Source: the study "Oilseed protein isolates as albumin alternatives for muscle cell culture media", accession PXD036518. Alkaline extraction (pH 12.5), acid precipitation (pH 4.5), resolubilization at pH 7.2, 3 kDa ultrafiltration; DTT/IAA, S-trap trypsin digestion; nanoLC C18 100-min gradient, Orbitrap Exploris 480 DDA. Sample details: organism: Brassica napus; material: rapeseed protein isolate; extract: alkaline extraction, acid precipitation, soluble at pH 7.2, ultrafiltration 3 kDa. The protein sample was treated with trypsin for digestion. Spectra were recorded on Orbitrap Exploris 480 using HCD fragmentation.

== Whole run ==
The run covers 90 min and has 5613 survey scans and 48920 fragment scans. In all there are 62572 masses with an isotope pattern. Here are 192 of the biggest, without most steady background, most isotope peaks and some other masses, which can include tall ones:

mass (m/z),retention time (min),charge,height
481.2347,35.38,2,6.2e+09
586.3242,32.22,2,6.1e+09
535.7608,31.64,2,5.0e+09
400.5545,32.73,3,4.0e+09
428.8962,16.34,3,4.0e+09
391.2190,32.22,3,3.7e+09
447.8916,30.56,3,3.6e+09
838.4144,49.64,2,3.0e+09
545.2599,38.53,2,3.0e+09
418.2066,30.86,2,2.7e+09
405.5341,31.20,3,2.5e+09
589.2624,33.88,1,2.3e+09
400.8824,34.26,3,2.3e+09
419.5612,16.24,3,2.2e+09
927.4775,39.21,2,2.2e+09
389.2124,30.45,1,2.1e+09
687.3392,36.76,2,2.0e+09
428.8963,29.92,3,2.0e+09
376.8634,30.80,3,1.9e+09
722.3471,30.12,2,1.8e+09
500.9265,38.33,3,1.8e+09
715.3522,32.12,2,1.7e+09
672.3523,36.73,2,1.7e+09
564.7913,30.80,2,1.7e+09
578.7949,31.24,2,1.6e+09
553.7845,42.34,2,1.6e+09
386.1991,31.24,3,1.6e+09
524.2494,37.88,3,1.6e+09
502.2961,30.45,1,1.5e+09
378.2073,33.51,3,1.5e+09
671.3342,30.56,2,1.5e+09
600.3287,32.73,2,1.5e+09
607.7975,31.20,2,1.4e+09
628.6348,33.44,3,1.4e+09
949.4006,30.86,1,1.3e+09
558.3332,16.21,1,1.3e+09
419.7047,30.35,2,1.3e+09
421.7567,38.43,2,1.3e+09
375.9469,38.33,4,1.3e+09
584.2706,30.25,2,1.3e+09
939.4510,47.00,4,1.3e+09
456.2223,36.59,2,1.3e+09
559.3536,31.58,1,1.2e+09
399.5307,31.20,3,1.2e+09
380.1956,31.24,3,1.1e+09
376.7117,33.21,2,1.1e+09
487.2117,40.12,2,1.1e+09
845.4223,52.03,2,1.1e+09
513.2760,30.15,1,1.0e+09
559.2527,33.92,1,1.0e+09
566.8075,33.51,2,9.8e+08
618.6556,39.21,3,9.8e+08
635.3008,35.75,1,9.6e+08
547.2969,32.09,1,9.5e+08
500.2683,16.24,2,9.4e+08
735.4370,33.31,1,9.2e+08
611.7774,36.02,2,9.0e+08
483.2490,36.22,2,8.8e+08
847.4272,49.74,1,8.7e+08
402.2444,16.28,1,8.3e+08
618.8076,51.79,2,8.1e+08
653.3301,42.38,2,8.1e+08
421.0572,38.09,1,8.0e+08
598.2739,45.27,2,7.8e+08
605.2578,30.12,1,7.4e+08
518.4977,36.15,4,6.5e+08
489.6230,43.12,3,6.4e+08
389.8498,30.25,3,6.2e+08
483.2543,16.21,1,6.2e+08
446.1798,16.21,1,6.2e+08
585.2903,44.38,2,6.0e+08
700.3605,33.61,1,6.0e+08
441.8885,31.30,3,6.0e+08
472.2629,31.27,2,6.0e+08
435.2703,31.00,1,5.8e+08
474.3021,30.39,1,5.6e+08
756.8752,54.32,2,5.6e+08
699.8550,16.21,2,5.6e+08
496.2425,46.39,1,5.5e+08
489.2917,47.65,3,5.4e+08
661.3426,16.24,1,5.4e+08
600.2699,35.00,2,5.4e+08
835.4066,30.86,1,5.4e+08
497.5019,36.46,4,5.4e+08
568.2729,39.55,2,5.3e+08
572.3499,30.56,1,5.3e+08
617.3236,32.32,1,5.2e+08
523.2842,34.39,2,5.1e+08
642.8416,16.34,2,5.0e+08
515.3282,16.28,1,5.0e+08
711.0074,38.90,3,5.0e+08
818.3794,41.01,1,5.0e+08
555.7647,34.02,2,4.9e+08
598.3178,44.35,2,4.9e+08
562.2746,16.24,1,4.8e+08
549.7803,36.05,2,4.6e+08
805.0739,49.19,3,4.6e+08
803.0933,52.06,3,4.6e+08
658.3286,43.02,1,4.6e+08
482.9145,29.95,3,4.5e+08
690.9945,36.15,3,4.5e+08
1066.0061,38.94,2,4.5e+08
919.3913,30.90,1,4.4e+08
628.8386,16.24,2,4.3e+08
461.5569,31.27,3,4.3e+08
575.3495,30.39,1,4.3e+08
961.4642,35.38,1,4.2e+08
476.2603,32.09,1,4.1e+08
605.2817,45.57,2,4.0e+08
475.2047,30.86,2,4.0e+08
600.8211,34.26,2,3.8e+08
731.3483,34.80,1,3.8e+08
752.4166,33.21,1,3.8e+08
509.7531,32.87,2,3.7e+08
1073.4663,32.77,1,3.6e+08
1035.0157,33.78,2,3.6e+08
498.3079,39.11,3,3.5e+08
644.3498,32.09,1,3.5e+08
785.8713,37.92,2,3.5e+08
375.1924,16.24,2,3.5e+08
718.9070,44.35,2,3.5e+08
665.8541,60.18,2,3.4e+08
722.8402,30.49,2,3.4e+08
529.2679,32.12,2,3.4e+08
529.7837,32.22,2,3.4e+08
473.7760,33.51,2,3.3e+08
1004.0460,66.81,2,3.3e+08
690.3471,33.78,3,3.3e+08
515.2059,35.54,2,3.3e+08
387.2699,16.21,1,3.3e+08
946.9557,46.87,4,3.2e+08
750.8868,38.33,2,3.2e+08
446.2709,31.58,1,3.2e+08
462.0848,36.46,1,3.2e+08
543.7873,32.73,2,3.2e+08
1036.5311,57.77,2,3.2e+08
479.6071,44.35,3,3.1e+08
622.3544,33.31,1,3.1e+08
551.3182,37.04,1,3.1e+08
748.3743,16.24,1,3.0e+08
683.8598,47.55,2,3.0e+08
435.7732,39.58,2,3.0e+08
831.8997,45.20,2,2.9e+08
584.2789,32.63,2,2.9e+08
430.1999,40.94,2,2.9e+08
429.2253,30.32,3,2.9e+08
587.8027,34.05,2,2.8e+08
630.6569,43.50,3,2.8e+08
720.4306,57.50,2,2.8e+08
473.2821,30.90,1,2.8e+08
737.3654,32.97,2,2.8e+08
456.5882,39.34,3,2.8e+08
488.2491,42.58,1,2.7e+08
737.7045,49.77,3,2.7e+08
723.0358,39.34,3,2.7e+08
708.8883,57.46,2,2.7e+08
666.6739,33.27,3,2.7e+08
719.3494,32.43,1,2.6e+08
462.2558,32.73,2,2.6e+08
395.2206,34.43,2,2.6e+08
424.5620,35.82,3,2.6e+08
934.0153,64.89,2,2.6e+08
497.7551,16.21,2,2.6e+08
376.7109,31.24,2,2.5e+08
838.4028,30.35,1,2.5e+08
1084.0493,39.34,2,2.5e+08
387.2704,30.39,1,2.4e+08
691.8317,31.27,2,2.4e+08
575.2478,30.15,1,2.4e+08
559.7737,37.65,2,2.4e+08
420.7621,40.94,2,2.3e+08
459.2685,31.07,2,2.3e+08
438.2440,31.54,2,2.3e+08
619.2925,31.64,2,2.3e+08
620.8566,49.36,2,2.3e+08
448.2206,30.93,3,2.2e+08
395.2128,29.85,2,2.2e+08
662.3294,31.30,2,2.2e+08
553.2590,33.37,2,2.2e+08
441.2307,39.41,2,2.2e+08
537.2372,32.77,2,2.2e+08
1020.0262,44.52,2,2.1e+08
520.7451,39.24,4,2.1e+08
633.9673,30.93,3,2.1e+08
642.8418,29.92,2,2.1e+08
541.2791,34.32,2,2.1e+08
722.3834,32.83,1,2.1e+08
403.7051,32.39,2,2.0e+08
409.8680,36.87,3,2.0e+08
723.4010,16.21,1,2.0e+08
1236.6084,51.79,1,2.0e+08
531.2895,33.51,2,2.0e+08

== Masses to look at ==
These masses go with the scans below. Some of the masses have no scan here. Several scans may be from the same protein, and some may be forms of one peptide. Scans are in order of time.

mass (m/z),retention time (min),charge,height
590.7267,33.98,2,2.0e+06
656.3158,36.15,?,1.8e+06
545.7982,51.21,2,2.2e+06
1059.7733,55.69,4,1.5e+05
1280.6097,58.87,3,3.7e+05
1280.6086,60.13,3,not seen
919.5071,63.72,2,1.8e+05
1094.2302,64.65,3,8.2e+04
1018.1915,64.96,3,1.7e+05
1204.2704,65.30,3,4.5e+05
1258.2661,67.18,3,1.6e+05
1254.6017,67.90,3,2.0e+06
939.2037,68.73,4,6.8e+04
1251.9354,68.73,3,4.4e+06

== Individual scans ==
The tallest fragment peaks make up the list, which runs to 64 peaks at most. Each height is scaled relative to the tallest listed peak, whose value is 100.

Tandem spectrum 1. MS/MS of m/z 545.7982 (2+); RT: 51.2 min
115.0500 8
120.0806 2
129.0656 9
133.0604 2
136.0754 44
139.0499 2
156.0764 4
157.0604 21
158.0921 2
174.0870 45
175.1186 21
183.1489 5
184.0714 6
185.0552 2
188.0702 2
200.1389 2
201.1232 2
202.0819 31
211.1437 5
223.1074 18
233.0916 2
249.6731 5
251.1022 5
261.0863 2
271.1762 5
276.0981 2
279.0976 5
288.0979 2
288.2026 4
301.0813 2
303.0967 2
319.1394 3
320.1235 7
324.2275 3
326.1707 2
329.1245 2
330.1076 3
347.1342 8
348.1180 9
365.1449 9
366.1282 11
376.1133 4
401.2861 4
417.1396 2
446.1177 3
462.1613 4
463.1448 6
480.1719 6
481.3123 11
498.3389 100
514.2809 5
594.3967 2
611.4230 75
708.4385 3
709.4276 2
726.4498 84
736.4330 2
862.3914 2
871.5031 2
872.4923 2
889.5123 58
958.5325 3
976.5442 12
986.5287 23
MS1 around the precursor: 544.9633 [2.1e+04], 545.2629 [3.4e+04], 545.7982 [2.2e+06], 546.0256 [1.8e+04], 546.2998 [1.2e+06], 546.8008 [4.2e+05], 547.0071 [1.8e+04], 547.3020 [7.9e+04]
Sequence: NSYDLPILR
Confidence in the match: 0.99
Other possibilities: nothing close
Protein: Cruciferin (CRUA, P11090) (or a close relative)
Ions assigned:
y4: 498.3389
y6: 726.4498
y5: 611.4230
y7: 889.5123
a2: 174.0870
immonium Y: 136.0754
b2: 202.0819
y1: 175.1186
int SY-CO: 223.1074
y8: 976.5442
int SYD: 366.1282
y4-NH3: 481.3123
b3: 365.1449
b3-NH3: 348.1180
b3-H2O: 347.1342
b4-NH3: 463.1448
b2-H2O: 184.0714
b4: 480.1719
int LP: 211.1437
int SY: 251.1022
int YD: 279.0976
y4++: 249.6731
int LP-CO: 183.1489
y2-NH3: 271.1762
y3: 401.2861
y2: 288.2026
b4-H2O: 462.1613
y6-H2O: 708.4385
int LPI: 324.2275
y8-H2O: 958.5325
b2-NH3: 185.0552
int SY-H2O: 233.0916
y7-H2O: 871.5031
y7-NH3: 872.4923
y6-NH3: 709.4276
int DLP: 326.1707
y5-NH3: 594.3967
y1-NH3: 158.0921

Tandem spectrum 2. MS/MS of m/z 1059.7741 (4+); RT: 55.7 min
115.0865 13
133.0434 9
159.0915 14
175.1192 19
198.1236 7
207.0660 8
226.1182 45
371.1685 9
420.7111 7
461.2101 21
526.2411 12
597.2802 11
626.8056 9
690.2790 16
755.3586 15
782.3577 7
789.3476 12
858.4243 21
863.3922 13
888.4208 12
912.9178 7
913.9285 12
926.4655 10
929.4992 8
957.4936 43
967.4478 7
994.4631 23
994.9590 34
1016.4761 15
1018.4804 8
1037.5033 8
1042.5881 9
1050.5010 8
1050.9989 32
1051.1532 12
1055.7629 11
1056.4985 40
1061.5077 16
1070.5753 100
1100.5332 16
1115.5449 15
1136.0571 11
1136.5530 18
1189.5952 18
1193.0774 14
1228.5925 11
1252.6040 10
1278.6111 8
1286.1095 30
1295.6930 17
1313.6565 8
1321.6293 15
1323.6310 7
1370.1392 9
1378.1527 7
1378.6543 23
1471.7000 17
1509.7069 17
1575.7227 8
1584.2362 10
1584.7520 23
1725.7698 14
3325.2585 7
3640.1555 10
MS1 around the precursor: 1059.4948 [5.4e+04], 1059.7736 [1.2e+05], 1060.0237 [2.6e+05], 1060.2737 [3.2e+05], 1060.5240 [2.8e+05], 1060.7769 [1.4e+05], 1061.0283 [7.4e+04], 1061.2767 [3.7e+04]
Sequence: GSIRQNAMVLPQWNANANAVLYVTDGEAHVQVVNDNGDR
Confidence in the match: 0.99
Other possibilities: nothing close
Protein: Cruciferin (CRUA, P11090) (or a close relative)
Ions assigned:
b10: 1070.5753
int PQ: 226.1182
b9: 957.4936
y18++ isotope: 994.9590
y19++: 1050.9989
y18++: 994.4631
b8: 858.4243
y4: 461.2101
y1: 175.1192
y21++ isotope: 1136.5530
b12: 1295.6930
y14: 1509.7069
y20++: 1100.5332
y6: 690.2790
y14++: 755.3586
y9: 1016.4761
y10: 1115.5449
immonium W: 159.0915
y16: 1725.7698
y22++: 1193.0774
y16++: 863.3922
y8: 888.4208
y7: 789.3476
int PQWN: 526.2411
int PQWNA: 597.2802
y21++: 1136.0571
y23++: 1228.5925
y11: 1252.6040
b17++: 926.4655
a10: 1042.5881
int NANA: 371.1685
y11++: 626.8056
a9: 929.4992
int PQ-CO: 198.1236
y12: 1323.6310
y26++: 1378.1527
y17++: 912.9178
b8-H2O++: 420.7111

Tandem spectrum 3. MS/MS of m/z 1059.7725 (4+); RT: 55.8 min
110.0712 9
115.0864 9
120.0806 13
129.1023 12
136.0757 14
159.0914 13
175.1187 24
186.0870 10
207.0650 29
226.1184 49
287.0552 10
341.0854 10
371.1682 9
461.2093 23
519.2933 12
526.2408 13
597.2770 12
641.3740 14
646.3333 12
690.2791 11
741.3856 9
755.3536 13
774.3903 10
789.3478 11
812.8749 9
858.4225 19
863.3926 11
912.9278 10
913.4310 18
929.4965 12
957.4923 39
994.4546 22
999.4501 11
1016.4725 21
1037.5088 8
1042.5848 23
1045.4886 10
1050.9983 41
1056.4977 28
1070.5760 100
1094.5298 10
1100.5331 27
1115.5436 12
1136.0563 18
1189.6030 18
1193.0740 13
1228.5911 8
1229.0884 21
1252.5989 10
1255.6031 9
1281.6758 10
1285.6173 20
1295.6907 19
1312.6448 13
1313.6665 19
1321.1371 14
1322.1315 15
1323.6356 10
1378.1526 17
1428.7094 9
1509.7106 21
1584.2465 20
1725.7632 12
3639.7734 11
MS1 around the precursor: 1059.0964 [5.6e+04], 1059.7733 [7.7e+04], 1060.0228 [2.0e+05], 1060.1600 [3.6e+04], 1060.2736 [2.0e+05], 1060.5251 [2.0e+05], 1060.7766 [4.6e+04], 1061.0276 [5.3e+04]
The same precursor as scan 2 and at about the same time. The peaks in common include scan 2's y17++, y18++, y19++, y20++, y21++, y22++, y23++ and y26++.
Sequence: GSIRQNAMVLPQWNANANAVLYVTDGEAHVQVVNDNGDR
Confidence in the match: 0.99
Other possibilities: nothing close
Protein: Cruciferin (CRUA, P11090) (or a close relative)
Ions assigned:
b10: 1070.5760
int PQ: 226.1184
y19++: 1050.9983
b9: 957.4923
y20++: 1100.5331
y1: 175.1187
a10: 1042.5848
y4: 461.2093
y18++: 994.4546
y9: 1016.4725
y23++ isotope: 1229.0884
y14: 1509.7106
y24++: 1285.6173
b8: 858.4225
b12: 1295.6907
y17++ isotope: 913.4310
y21++: 1136.0563
y26++: 1378.1526
immonium Y: 136.0757
y25++: 1321.1371
y14++: 755.3536
int PQWN: 526.2408
y22++: 1193.0740
immonium W: 159.0914
y10: 1115.5436
a9: 929.4965
int PQWNA: 597.2770
y16: 1725.7632
y9-NH3: 999.4501
y7: 789.3478
y16++: 863.3926
y6: 690.2791
y12: 1323.6356
int NA: 186.0870
y11: 1252.5989
y17++: 912.9278
y15++: 812.8749
b13++: 741.3856
immonium H: 110.0712
int NANA: 371.1682
y23++: 1228.5911

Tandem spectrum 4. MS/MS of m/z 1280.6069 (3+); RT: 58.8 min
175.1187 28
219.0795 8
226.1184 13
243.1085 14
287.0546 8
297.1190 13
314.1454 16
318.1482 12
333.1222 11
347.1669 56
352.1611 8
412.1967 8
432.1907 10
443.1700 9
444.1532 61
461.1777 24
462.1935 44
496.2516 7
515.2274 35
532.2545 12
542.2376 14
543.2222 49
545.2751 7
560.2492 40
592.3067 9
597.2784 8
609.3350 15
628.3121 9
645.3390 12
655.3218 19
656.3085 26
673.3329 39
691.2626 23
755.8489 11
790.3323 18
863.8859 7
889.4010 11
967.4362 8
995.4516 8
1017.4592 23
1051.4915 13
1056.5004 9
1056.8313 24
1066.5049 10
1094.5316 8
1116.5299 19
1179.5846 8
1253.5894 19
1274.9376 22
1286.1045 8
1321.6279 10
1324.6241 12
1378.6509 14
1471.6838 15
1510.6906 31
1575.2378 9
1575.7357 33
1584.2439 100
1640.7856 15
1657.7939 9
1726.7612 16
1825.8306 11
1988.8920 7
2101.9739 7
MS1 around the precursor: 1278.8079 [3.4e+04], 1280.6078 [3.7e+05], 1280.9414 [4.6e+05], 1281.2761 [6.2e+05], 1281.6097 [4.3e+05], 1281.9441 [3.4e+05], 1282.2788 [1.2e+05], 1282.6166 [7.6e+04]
Sequence: QNAM(+15.99)VLPQWNANANAVLYVTDGEAHVQVVNDN(+0.98)GDR
Confidence in the match: 0.99
Other possibilities: nothing close
Protein: Cruciferin (CRUA, P11090) (or a close relative)
Ions assigned:
y29++: 1584.2439
b4-NH3: 444.1532
y3: 347.1669
b5-NH3: 543.2222
y4: 462.1935
b5: 560.2492
b6: 673.3329
y29-NH3++: 1575.7357
y14: 1510.6906
y1: 175.1187
b6-NH3: 656.3085
b4: 461.1777
y6: 691.2626
y9: 1017.4592
parent-NH3+++: 1274.9376
y10: 1116.5299
y11: 1253.5894
b6-H2O: 655.3218
y7: 790.3323
y16: 1726.7612
b3: 314.1454
y30++: 1640.7856
b6-CH4SO: 609.3350
y27++: 1471.6838
y26++: 1378.6509
b5-H2O: 542.2376
b2: 243.1085
y19++: 1051.4915
b3-NH3: 297.1190
int PQ: 226.1184
a6: 645.3390
a5: 532.2545
y12: 1324.6241
int AM(+15.99)V: 318.1482
y17: 1825.8306
int NAM(+15.99): 333.1222
y14++: 755.8489
y8: 889.4010
int NAM(+15.99)V: 432.1907
b9-H2O: 1066.5049
y25++: 1321.6279
y29-H2O++: 1575.2378
b4-H2O: 443.1700
int PQW: 412.1967
int PQWNA: 597.2784
int AM(+15.99): 219.0795
y24++: 1286.1045
b5-CH4SO: 496.2516
y19: 2101.9739
y16++: 863.8859
y18: 1988.8920

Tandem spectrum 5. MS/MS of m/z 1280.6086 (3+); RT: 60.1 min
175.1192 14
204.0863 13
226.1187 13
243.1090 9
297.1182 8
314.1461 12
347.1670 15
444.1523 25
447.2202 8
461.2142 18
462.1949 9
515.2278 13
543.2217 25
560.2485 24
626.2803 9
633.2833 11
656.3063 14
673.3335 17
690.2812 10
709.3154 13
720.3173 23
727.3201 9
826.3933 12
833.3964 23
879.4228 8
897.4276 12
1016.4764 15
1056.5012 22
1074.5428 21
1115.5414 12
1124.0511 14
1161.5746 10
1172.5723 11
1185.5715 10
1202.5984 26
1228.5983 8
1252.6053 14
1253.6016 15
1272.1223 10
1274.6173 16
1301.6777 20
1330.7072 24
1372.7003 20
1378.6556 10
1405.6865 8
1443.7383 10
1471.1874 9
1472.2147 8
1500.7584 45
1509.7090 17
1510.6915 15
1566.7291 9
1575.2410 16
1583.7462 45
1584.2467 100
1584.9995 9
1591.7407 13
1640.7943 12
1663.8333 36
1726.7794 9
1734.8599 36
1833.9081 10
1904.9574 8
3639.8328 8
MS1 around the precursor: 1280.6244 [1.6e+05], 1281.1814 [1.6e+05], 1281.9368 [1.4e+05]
Sequence: QNAM(+15.99)VLPQWNAN(+0.98)ANAVLYVTDGEAHVQVVNDNGDR
Confidence in the match: 0.30
Other possibilities: QNAM(+15.99)VLPQWN(+0.98)ANANAVLYVTDGEAHVQVVNDNGDR (0.25); QNAM(+15.99)VLPQWNANANAVLYVTDGEAHVQVVNDNGDR selected as M+1 (0.10); QNAM(+15.99)VLPQ(+0.98)WNANANAVLYVTDGEAHVQVVNDNGDR (0.05)
Protein: Cruciferin (CRUA, P11090) (or a close relative), if the peptide is right
Ions assigned (top candidate):
y29++: 1584.2467
b4-NH3: 444.1523
b5-NH3: 543.2217
b5: 560.2485
y4: 461.2142
b6: 673.3335
y14: 1509.7090
parent-H2O+++: 1274.6173
y29-H2O++: 1575.2410
y9: 1016.4764
y11 isotope: 1253.6016
y3: 347.1670
b6-NH3: 656.3063
y1: 175.1192
y11: 1252.6053
b3: 314.1461
y10: 1115.5414
y30++: 1640.7943
y26++: 1378.6556
y6: 690.2812
b2: 243.1090
b3-NH3: 297.1182
y23++: 1228.5983

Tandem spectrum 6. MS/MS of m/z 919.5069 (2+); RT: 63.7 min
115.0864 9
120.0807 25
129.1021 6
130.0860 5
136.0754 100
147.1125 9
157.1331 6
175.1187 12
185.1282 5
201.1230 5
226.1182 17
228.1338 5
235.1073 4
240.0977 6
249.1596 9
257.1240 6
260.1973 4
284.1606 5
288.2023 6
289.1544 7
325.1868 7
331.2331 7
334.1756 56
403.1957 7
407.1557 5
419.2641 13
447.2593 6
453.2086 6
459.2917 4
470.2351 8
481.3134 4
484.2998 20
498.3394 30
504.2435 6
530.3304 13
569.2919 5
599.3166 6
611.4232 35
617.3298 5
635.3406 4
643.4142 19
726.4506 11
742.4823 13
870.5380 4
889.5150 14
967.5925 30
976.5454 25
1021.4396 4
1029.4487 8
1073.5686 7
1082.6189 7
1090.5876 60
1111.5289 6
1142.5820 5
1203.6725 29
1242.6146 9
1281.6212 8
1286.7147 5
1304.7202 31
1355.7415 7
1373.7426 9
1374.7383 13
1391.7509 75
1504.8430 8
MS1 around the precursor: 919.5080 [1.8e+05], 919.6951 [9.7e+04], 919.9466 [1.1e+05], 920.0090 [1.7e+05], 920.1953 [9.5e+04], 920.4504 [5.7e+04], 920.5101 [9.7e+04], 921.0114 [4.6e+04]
Compared with scan 1, the neutral mass is about 747.42 Da heavier. The peaks in common include scan 1's y1, y2, y4, y5, y6, y7 and y8.
Sequence: LGYISTLNSYDLPILR
Confidence in the match: 0.99
Other possibilities: nothing close
Protein: Cruciferin (CRUA, P11090) (or a close relative)
Ions assigned:
immonium Y: 136.0754
y12: 1391.7509
y9: 1090.5876
b3: 334.1756
y5: 611.4232
y11: 1304.7202
y4: 498.3394
y10: 1203.6725
y8: 976.5454
y7: 889.5150
a4: 419.2641
y12-H2O isotope: 1374.7383
y1: 175.1187
y6: 726.4506
y12-H2O: 1373.7426
y13: 1504.8430
y9-NH3: 1073.5686
y2: 288.2023
b4: 447.2593
int LN: 228.1338
y11-H2O: 1286.7147
b6-H2O: 617.3298
int IS: 201.1230
b6: 635.3406
y4-NH3: 481.3134

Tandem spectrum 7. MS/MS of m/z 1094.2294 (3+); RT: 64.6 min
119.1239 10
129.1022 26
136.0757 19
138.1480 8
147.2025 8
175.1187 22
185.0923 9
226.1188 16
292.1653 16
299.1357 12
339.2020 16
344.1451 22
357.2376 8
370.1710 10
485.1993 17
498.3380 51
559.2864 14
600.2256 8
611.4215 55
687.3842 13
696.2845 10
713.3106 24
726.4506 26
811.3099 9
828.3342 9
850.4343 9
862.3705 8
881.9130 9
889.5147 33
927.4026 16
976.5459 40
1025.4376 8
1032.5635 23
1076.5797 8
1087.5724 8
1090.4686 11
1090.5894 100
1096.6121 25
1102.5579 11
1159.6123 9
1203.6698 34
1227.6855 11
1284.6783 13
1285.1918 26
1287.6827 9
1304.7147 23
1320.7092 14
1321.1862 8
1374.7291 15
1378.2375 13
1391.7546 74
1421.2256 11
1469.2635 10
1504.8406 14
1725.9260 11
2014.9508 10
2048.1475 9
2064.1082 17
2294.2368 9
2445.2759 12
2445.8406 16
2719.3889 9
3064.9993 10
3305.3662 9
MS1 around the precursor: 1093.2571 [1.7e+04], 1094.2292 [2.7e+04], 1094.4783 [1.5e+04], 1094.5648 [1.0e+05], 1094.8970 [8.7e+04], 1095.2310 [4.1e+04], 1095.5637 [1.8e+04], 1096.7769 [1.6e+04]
Compared with scan 6, the neutral mass is about 1442.67 Da heavier. Recurring here: scan 6's y6, y7, y8, y9, y10, y11, y12 and y13.
Sequence: LDDPSNADVYKPQLGYISTLNSYDLPILR
Confidence in the match: 0.99
Other possibilities: nothing close
Protein: Cruciferin (CRUA, P11090) (or a close relative)
Ions assigned:
y9: 1090.5894
y12: 1391.7546
y5: 611.4215
y4: 498.3380
y8: 976.5459
y10: 1203.6698
y7: 889.5147
y6: 726.4506
b7: 713.3106
y11: 1304.7147
y1: 175.1187
b3: 344.1451
immonium Y: 136.0757
int PSNAD: 485.1993
int PQL: 339.2020
int YK: 292.1653
b9: 927.4026
int PQ: 226.1188
y12-NH3: 1374.7291
int PQLGY: 559.2864
y13: 1504.8406
y22++: 1284.6783
int PSN: 299.1357
b10: 1090.4686
y26++: 1469.2635
int PSNA: 370.1710
b7-NH3: 696.2845
b8-NH3: 811.3099
y11-NH3: 1287.6827
b8: 828.3342
int PS: 185.0923

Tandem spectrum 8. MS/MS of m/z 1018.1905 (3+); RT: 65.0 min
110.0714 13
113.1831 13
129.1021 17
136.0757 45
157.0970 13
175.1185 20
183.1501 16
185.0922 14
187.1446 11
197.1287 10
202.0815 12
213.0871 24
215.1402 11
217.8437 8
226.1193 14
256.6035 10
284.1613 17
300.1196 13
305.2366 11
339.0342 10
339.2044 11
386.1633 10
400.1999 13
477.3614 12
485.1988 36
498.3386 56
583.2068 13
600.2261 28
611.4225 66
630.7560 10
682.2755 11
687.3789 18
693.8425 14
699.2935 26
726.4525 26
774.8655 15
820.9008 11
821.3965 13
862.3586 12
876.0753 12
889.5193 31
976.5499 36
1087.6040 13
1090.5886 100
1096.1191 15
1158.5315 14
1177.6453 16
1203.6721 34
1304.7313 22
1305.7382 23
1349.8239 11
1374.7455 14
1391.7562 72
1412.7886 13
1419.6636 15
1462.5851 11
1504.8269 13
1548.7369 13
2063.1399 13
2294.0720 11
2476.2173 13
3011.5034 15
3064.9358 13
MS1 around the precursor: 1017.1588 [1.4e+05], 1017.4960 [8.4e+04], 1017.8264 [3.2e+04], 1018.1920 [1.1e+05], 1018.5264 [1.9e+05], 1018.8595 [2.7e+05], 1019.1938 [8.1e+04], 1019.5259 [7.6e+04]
Against scan 7, this peptide measures about 228.12 Da lighter. The peaks in common include that scan's y6, y7, y8, y9, y10, y11, y12 and y13. Moved by the same mass: that scan's b7 to 485.1988 (b5 here), b8 to 600.2261 (b6 here), b9 to 699.2935 (b7 here), b10 to 862.3586 (b8 here).
Sequence: DPSNADVYKPQLGYISTLNSYDLPILR
Confidence in the match: 0.99
Other possibilities: nothing close
Protein: Cruciferin (CRUA, P11090) (or a close relative)
Ions assigned:
y9: 1090.5886
y12: 1391.7562
y5: 611.4225
y4: 498.3386
immonium Y: 136.0757
b5: 485.1988
y8: 976.5499
y10: 1203.6721
y7: 889.5193
b6: 600.2261
y6: 726.4525
b7: 699.2935
b2: 213.0871
y11 isotope: 1305.7382
y11: 1304.7313
y1: 175.1185
y12-H2O++: 687.3789
y20++: 1177.6453
y19++: 1096.1191
b14++: 774.8655
int PQ: 226.1193
y12-NH3: 1374.7455
a2: 185.0922
b14: 1548.7369
b3: 300.1196
b6-NH3: 583.2068
y13: 1504.8269
y18: 2063.1399
y19-NH3++: 1087.6040
b8: 862.3586
int SN: 202.0815
int TL: 215.1402
int PQL: 339.2044
b7-NH3: 682.2755
int TL-CO: 187.1446
int TL-H2O: 197.1287

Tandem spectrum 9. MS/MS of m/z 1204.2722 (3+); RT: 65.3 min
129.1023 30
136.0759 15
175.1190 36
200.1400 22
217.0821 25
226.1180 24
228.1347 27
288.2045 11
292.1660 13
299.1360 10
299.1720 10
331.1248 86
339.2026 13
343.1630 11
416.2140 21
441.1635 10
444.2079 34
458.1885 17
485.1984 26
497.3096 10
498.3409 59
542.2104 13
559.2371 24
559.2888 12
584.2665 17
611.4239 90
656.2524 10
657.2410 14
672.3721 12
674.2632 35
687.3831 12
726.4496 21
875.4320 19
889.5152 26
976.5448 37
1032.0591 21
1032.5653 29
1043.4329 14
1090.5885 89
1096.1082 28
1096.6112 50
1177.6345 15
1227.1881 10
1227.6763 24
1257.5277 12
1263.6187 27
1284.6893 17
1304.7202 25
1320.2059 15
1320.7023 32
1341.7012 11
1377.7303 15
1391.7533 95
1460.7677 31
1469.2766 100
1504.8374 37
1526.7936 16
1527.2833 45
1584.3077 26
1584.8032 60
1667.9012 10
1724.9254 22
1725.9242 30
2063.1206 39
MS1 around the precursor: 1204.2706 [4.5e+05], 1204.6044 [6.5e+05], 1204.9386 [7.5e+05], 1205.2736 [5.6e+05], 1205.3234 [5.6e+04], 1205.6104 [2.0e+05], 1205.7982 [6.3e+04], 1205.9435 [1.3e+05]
Against scan 7, this peptide measures about 330.13 Da heavier. Recurring here: that scan's y7, y8, y9, y11, y12, y13, y22++ and y26++. Shifted by that mass: scan 7's b3 to 674.2632 (b6 here), b7 to 1043.4329 (b10 here), b9 to 1257.5277 (b12 here).
Sequence: TDNLDDPSNADVYKPQLGYISTLNSYDLPILR
Confidence in the match: 0.99
Other possibilities: nothing close
Protein: Cruciferin (CRUA, P11090) (or a close relative)
Ions assigned:
y26++: 1469.2766
y12: 1391.7533
y5: 611.4239
y9: 1090.5885
b3: 331.1248
y28++ isotope: 1584.8032
y4: 498.3409
y19++ isotope: 1096.6112
y27++ isotope: 1527.2833
y18: 2063.1206
y13: 1504.8374
y8: 976.5448
y1: 175.1190
b6: 674.2632
b4: 444.2079
y23++ isotope: 1320.7023
y26-NH3++: 1460.7677
y15 isotope: 1725.9242
y18++ isotope: 1032.5653
y19++: 1096.1082
int NL: 228.1347
int PSNAD: 485.1984
y28++: 1584.3077
y7: 889.5152
b2: 217.0821
y11: 1304.7202
int PQ: 226.1180
b5: 559.2371
y15: 1724.9254
int NL-CO: 200.1400
y18++: 1032.0591
a4: 416.2140
y6: 726.4496
y22++: 1284.6893
int DNLD: 458.1885
int PSNADV: 584.2665
y27++: 1526.7936
y23++: 1320.2059
y20++: 1177.6345
immonium Y: 136.0759
b6-NH3: 657.2410
b10: 1043.4329
b5-NH3: 542.2104
int PQL: 339.2026
int YK: 292.1660
b12: 1257.5277
int PQLGYI: 672.3721
int PQLGY: 559.2888
y12-H2O++: 687.3831
y2: 288.2045
int DNL: 343.1630
y21++: 1227.1881
int QLG: 299.1720
y14: 1667.9012
b6-H2O: 656.2524
int PSN: 299.1360

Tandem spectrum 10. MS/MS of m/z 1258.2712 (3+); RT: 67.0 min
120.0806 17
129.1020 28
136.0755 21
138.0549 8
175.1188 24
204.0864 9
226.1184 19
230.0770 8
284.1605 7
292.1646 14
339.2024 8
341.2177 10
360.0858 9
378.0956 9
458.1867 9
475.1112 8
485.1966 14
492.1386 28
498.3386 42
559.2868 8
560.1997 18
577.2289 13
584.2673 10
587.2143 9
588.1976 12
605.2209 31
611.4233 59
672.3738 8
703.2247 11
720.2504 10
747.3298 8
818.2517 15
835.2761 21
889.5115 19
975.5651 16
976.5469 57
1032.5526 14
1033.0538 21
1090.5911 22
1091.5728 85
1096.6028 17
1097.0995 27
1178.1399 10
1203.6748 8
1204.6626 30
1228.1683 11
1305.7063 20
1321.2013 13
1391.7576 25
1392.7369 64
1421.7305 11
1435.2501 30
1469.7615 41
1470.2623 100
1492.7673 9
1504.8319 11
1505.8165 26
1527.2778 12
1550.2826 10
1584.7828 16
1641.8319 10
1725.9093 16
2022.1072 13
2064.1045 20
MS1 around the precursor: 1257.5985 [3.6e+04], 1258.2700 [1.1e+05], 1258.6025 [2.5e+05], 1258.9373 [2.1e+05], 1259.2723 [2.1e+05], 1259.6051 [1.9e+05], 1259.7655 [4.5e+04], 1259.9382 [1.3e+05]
Sequence: unknown

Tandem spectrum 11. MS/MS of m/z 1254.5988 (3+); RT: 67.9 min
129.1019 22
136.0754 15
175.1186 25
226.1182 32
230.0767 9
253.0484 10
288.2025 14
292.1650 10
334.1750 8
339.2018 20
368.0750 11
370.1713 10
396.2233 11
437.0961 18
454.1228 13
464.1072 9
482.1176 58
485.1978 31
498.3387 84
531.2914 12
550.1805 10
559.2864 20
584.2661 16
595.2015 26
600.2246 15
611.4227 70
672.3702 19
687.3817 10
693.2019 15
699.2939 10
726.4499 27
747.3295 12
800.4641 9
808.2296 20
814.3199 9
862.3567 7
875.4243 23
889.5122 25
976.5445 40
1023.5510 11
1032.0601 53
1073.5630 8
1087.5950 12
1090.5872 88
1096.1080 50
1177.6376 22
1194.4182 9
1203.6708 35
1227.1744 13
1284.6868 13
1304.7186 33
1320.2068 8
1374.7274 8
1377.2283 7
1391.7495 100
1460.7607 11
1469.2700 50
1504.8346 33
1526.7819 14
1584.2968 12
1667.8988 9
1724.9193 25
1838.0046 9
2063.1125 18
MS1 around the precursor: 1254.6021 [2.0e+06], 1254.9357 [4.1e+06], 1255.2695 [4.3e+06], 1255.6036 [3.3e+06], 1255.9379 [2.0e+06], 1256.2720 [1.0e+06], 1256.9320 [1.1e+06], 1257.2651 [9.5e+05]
Compared with scan 9, this peptide measures about 150.98 Da heavier. Recurring here: that scan's y19++, y20++, y21++, y22++, y23++, y26++, y27++ and y28++. Shifted by that mass: scan 9's b4 to 595.2015 (b5 here), b10 to 1194.4182 (b11 here).
Sequence: C(+47.98)TDNLDDPSNADVYKPQLGYISTLNSYDLPILR
Confidence in the match: 0.85
Other possibilities: nothing close
Protein: Cruciferin (CRUA, P11090) (or a close relative)
Ions assigned:
y12: 1391.7495
y9: 1090.5872
y4: 498.3387
y5: 611.4227
b4: 482.1176
y18++: 1032.0601
y19++: 1096.1080
y26++: 1469.2700
y8: 976.5445
y10: 1203.6708
y11: 1304.7186
y13: 1504.8346
int PQ: 226.1182
int PSNAD: 485.1978
y6: 726.4499
b5: 595.2015
y1: 175.1186
y15: 1724.9193
y7: 889.5122
y20++: 1177.6376
b7-NH3: 808.2296
int PQLGY: 559.2864
int PQL: 339.2018
int PQLGYI: 672.3702
y18: 2063.1125
int PSNADV: 584.2661
b6-NH3: 693.2019
immonium Y: 136.0754
y27++: 1526.7819
y2: 288.2025
y22++: 1284.6868
y21++: 1227.1744
a4: 454.1228
y28++: 1584.2968
y19-NH3++: 1087.5950
y26-NH3++: 1460.7607
y18-NH3++: 1023.5510
b3: 368.0750
int PQLG: 396.2233
int YK: 292.1650
int PSNA: 370.1713
b2: 253.0484
b11: 1194.4182
b4-H2O: 464.1072
y16: 1838.0046
y14: 1667.8988
int DN: 230.0767
y9-NH3: 1073.5630
y23++: 1320.2068
y12-NH3: 1374.7274
int LGY: 334.1750
y24++: 1377.2283

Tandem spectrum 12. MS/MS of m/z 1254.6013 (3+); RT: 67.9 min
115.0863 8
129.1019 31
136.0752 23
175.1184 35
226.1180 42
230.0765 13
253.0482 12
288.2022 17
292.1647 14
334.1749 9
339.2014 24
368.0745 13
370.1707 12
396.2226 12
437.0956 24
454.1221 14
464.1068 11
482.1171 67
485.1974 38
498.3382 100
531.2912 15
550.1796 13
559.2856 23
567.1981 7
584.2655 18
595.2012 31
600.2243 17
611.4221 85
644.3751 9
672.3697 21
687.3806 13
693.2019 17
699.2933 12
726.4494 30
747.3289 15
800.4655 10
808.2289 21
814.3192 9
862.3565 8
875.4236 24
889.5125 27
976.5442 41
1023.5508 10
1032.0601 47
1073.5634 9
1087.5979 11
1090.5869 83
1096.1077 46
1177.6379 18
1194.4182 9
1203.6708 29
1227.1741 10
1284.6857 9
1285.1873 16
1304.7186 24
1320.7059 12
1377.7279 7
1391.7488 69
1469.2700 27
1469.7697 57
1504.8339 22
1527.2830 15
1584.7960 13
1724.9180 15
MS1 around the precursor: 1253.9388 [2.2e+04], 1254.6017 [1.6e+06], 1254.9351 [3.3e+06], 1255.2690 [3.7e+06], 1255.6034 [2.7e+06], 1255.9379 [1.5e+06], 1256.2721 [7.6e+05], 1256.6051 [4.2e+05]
The same precursor as scan 11 and at about the same time. Shared peaks include scan 11's y13, y15, y18++, y19++, y20++, y21++, y22++ and y26++.
Sequence: C(+47.98)TDNLDDPSNADVYKPQLGYISTLNSYDLPILR
Confidence in the match: 0.85
Other possibilities: nothing close
Protein: Cruciferin (CRUA, P11090) (or a close relative)
Ions assigned:
y4: 498.3382
y5: 611.4221
y9: 1090.5869
y12: 1391.7488
b4: 482.1171
y26++ isotope: 1469.7697
y18++: 1032.0601
y19++: 1096.1077
int PQ: 226.1180
y8: 976.5442
int PSNAD: 485.1974
y1: 175.1184
b5: 595.2012
y6: 726.4494
y10: 1203.6708
y26++: 1469.2700
y7: 889.5125
y11: 1304.7186
int PQL: 339.2014
immonium Y: 136.0752
int PQLGY: 559.2856
y13: 1504.8339
int PQLGYI: 672.3697
b7-NH3: 808.2289
int PSNADV: 584.2655
y20++: 1177.6379
y2: 288.2022
b6-NH3: 693.2019
y22++ isotope: 1285.1873
y15: 1724.9180
a4: 454.1221
int YK: 292.1647
b3: 368.0745
int DN: 230.0765
int PQLG: 396.2226
int PSNA: 370.1707
b2: 253.0482
b4-H2O: 464.1068
y19-NH3++: 1087.5979
y18-NH3++: 1023.5508
y21++: 1227.1741
y22++: 1284.6857
int LGY: 334.1749
b11: 1194.4182
y9-NH3: 1073.5634

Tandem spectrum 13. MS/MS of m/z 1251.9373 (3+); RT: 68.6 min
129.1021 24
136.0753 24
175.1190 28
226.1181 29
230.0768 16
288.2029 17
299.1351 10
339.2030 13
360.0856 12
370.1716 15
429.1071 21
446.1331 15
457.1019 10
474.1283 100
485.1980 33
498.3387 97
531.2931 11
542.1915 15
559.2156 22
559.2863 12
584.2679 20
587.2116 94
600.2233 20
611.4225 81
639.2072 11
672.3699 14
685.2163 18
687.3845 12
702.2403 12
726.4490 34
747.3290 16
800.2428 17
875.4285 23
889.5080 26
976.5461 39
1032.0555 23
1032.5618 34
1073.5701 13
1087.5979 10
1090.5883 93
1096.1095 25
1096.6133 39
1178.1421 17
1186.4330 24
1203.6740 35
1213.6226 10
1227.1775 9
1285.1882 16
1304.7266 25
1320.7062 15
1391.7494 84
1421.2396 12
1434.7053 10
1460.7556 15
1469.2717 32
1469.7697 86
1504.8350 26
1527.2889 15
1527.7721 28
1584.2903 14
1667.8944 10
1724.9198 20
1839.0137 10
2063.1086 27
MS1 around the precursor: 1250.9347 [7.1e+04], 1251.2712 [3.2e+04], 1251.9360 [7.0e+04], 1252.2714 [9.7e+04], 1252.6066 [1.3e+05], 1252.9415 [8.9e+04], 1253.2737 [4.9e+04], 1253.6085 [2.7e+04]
Against scan 11, this peptide measures about 7.98 Da lighter. Recurring here: that scan's y14, y15, y18, y18++, y19++, y21++, y26++ and y28++. Moved by the same mass: that scan's b3 to 360.0856, b4 to 474.1283, b5 to 587.2116, b11 to 1186.4330.
Sequence: C(+39.99)TDNLDDPSNADVYKPQLGYISTLNSYDLPILR
Confidence in the match: 0.70
Other possibilities: nothing close
Protein: Cruciferin (CRUA, P11090) (or a close relative), if the peptide is right
Ions assigned:
b4: 474.1283
y4: 498.3387
b5: 587.2116
y9: 1090.5883
y26++ isotope: 1469.7697
y12: 1391.7494
y5: 611.4225
y19++ isotope: 1096.6133
y8: 976.5461
y10: 1203.6740
y18++ isotope: 1032.5618
y6: 726.4490
int PSNAD: 485.1980
y26++: 1469.2717
int PQ: 226.1181
y1: 175.1190
y18: 2063.1086
y13: 1504.8350
y7: 889.5080
y19++: 1096.1095
y11: 1304.7266
immonium Y: 136.0753
b11: 1186.4330
y18++: 1032.0555
a5: 559.2156
y15: 1724.9198
int PSNADV: 584.2679
b6-NH3: 685.2163
b7-NH3: 800.2428
y2: 288.2029
int DN: 230.0768
int PSNA: 370.1716
y26-NH3++: 1460.7556
a4: 446.1331
y28++: 1584.2903
int PQLGYI: 672.3699
y9-NH3: 1073.5701
int PQL: 339.2030
b3: 360.0856
int PQLGY: 559.2863
b6: 702.2403
int PSN: 299.1351
y19-NH3++: 1087.5979
y14: 1667.8944
b4-NH3: 457.1019
y21++: 1227.1775

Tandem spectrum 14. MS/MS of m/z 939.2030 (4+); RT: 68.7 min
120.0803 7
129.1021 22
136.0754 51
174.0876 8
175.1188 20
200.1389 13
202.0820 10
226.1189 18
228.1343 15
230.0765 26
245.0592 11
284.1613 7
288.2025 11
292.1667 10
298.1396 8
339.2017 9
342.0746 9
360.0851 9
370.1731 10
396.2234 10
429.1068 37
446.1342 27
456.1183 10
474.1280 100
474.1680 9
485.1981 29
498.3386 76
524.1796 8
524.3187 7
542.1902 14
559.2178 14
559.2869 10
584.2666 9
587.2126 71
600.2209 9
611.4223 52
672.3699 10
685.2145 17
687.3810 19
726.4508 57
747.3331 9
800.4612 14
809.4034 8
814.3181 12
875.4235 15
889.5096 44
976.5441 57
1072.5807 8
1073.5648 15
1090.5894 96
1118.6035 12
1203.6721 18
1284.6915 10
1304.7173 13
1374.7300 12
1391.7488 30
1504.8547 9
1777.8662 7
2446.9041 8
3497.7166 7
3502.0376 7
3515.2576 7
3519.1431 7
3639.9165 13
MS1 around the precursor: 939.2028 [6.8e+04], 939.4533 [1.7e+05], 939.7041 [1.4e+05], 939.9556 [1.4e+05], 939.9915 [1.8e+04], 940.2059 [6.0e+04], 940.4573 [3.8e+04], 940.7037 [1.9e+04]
Against scan 11, this peptide measures about 7.99 Da lighter. Recurring here: scan 11's y6, y7, y8, y9, y10, y11, y12 and y22++. Moved by the same mass: that scan's b2 to 245.0592, b3 to 360.0851, b4 to 474.1280, b5 to 587.2126.
Sequence: C(+39.99)TDNLDDPSNADVYKPQLGYISTLNSYDLPILR
Confidence in the match: 0.75
Other possibilities: nothing close
Protein: Cruciferin (CRUA, P11090) (or a close relative), if the peptide is right
Ions assigned:
b4: 474.1280
y9: 1090.5894
y4: 498.3386
b5: 587.2126
y8: 976.5441
y6: 726.4508
y5: 611.4223
immonium Y: 136.0754
y7: 889.5096
y12: 1391.7488
int PSNAD: 485.1981
a4: 446.1342
int DN: 230.0765
y1: 175.1188
y10: 1203.6721
int PQ: 226.1189
b6-NH3: 685.2145
int NL: 228.1343
y9-NH3: 1073.5648
a5: 559.2178
int NL-CO: 200.1389
y11: 1304.7173
y12-NH3: 1374.7300
b2: 245.0592
y2: 288.2025
int PSNA: 370.1731
int PQLGY: 559.2869
int PQLGYI: 672.3699
b4-H2O: 456.1183
int YK: 292.1667
int SN: 202.0820
y22++: 1284.6915
int PQLG: 396.2234
b3: 360.0851
int PSNADV: 584.2666
b3-H2O: 342.0746
int PQL: 339.2017
y9-H2O: 1072.5807
int SN-CO: 174.0876

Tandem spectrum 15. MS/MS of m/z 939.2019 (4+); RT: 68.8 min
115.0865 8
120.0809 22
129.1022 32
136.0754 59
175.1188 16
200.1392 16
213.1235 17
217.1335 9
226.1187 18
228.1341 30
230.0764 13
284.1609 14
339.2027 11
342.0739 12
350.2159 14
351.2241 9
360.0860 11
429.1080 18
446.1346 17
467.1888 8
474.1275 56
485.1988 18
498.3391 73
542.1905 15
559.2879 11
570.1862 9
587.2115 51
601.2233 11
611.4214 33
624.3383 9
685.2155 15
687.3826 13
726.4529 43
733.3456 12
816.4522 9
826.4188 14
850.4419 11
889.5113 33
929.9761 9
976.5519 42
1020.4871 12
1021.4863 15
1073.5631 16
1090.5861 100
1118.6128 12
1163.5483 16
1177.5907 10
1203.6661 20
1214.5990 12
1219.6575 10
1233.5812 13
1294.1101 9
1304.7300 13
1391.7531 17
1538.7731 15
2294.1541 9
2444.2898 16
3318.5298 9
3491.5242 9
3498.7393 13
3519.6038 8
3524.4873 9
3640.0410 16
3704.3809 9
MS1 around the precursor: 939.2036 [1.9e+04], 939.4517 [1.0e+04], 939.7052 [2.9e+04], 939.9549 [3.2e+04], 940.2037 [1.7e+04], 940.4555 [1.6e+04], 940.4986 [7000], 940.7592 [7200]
Sequence: C(+39.99)TDNLDDPSNADVYKPQLGYISTLNSYDLPILR
Confidence in the match: 0.40
Other possibilities: nothing close
Protein: Cruciferin (CRUA, P11090) (or a close relative), if the peptide is right
Ions assigned:
y9: 1090.5861
y4: 498.3391
immonium Y: 136.0754
b4: 474.1275
b5: 587.2115
y6: 726.4529
y8: 976.5519
y5: 611.4214
y7: 889.5113
int NL: 228.1341
y10: 1203.6661
int PSNAD: 485.1988
int PQ: 226.1187
y12: 1391.7531
a4: 446.1346
int NL-CO: 200.1392
y9-NH3: 1073.5631
y1: 175.1188
b6-NH3: 685.2155
y11: 1304.7300
int DN: 230.0764
b3-H2O: 342.0739
b3: 360.0860
int PQLGY: 559.2879
int PQL: 339.2027
b5-NH3: 570.1862

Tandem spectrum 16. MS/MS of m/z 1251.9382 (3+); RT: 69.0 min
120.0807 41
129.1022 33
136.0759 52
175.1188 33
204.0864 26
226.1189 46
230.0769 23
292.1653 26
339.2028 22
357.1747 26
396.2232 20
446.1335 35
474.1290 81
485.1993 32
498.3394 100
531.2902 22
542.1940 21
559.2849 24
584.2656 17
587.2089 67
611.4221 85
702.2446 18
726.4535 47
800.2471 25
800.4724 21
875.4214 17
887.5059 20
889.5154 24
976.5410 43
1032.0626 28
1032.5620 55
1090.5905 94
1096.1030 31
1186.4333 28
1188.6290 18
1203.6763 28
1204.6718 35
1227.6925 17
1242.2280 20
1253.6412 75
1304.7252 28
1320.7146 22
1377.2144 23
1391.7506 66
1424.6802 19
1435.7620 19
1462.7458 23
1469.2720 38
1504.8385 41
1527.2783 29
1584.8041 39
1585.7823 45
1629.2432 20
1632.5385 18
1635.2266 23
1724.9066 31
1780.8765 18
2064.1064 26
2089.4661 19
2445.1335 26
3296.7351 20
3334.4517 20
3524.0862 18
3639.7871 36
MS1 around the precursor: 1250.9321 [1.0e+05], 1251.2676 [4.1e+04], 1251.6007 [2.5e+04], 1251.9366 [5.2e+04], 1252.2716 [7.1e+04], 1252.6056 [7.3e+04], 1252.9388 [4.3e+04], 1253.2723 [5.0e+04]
Relative to scan 11, this peptide measures about 7.98 Da lighter. Shared peaks include scan 11's y11, y12, y13, y15, y18++, y19++, y24++ and y26++. Moved by the same mass: that scan's b4 to 474.1290, b5 to 587.2089, b11 to 1186.4333.
Sequence: C(+57.02)TDN(-17.03)LDDPSNADVYKPQLGYISTLNSYDLPILR
Confidence in the match: 0.70
Other possibilities: nothing close
Protein: Cruciferin (CRUA, P11090) (or a close relative), if the peptide is right
Ions assigned:
y4: 498.3394
y9: 1090.5905
y5: 611.4221
b4: 474.1290
b5: 587.2089
y12: 1391.7506
y18++ isotope: 1032.5620
immonium Y: 136.0759
y6: 726.4535
int PQ: 226.1189
y8: 976.5410
y13: 1504.8385
y26++: 1469.2720
y10 isotope: 1204.6718
a4: 446.1335
y1: 175.1188
int PSNAD: 485.1993
y19++: 1096.1030
y15: 1724.9066
y10: 1203.6763
b11: 1186.4333
y11: 1304.7252
y18++: 1032.0626
int YK: 292.1653
b7-NH3: 800.2471
y7: 889.5154
int PQLGY: 559.2849
y24++: 1377.2144
int PQL: 339.2028
int PQLG: 396.2232
b6: 702.2446
int PSNADV: 584.2656

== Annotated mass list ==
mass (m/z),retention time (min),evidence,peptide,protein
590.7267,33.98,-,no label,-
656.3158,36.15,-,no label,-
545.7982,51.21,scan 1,NSYDLPILR,CRUA (or a close relative)
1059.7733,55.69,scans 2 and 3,GSIRQNAMVLPQWNANANAVLYVTDGEAHVQVVNDNGDR,CRUA (or a close relative)
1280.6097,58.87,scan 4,QNAM(+15.99)VLPQWNANANAVLYVTDGEAHVQVVNDN(+0.98)GDR,CRUA (or a close relative)
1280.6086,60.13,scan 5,QNAM(+15.99)VLPQWNAN(+0.98)ANAVLYVTDGEAHVQVVNDNGDR (only a guess),"CRUA (or a close relative), if the peptide is right"
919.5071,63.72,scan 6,LGYISTLNSYDLPILR,CRUA (or a close relative)
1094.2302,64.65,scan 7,LDDPSNADVYKPQLGYISTLNSYDLPILR,CRUA (or a close relative)
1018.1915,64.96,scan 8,DPSNADVYKPQLGYISTLNSYDLPILR,CRUA (or a close relative)
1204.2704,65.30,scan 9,TDNLDDPSNADVYKPQLGYISTLNSYDLPILR,CRUA (or a close relative)
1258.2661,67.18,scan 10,no label,-
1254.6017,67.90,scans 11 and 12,C(+47.98)TDNLDDPSNADVYKPQLGYISTLNSYDLPILR,CRUA (or a close relative)
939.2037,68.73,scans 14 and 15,C(+39.99)TDNLDDPSNADVYKPQLGYISTLNSYDLPILR (uncertain),"CRUA (or a close relative), if the peptide is right"
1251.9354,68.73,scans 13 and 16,C(+39.99)TDNLDDPSNADVYKPQLGYISTLNSYDLPILR (uncertain),"CRUA (or a close relative), if the peptide is right"

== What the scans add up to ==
- Scans 1, 2, 3, 4, 6, 7, 8, 9, 11 and 12: 8 peptides of Cruciferin (CRUA, P11090). These scans cover residues 309-341 and 350-388 of its 488 residues. Each could also come from a close relative. Scans 5, 13, 14, 15 and 16 may belong here too.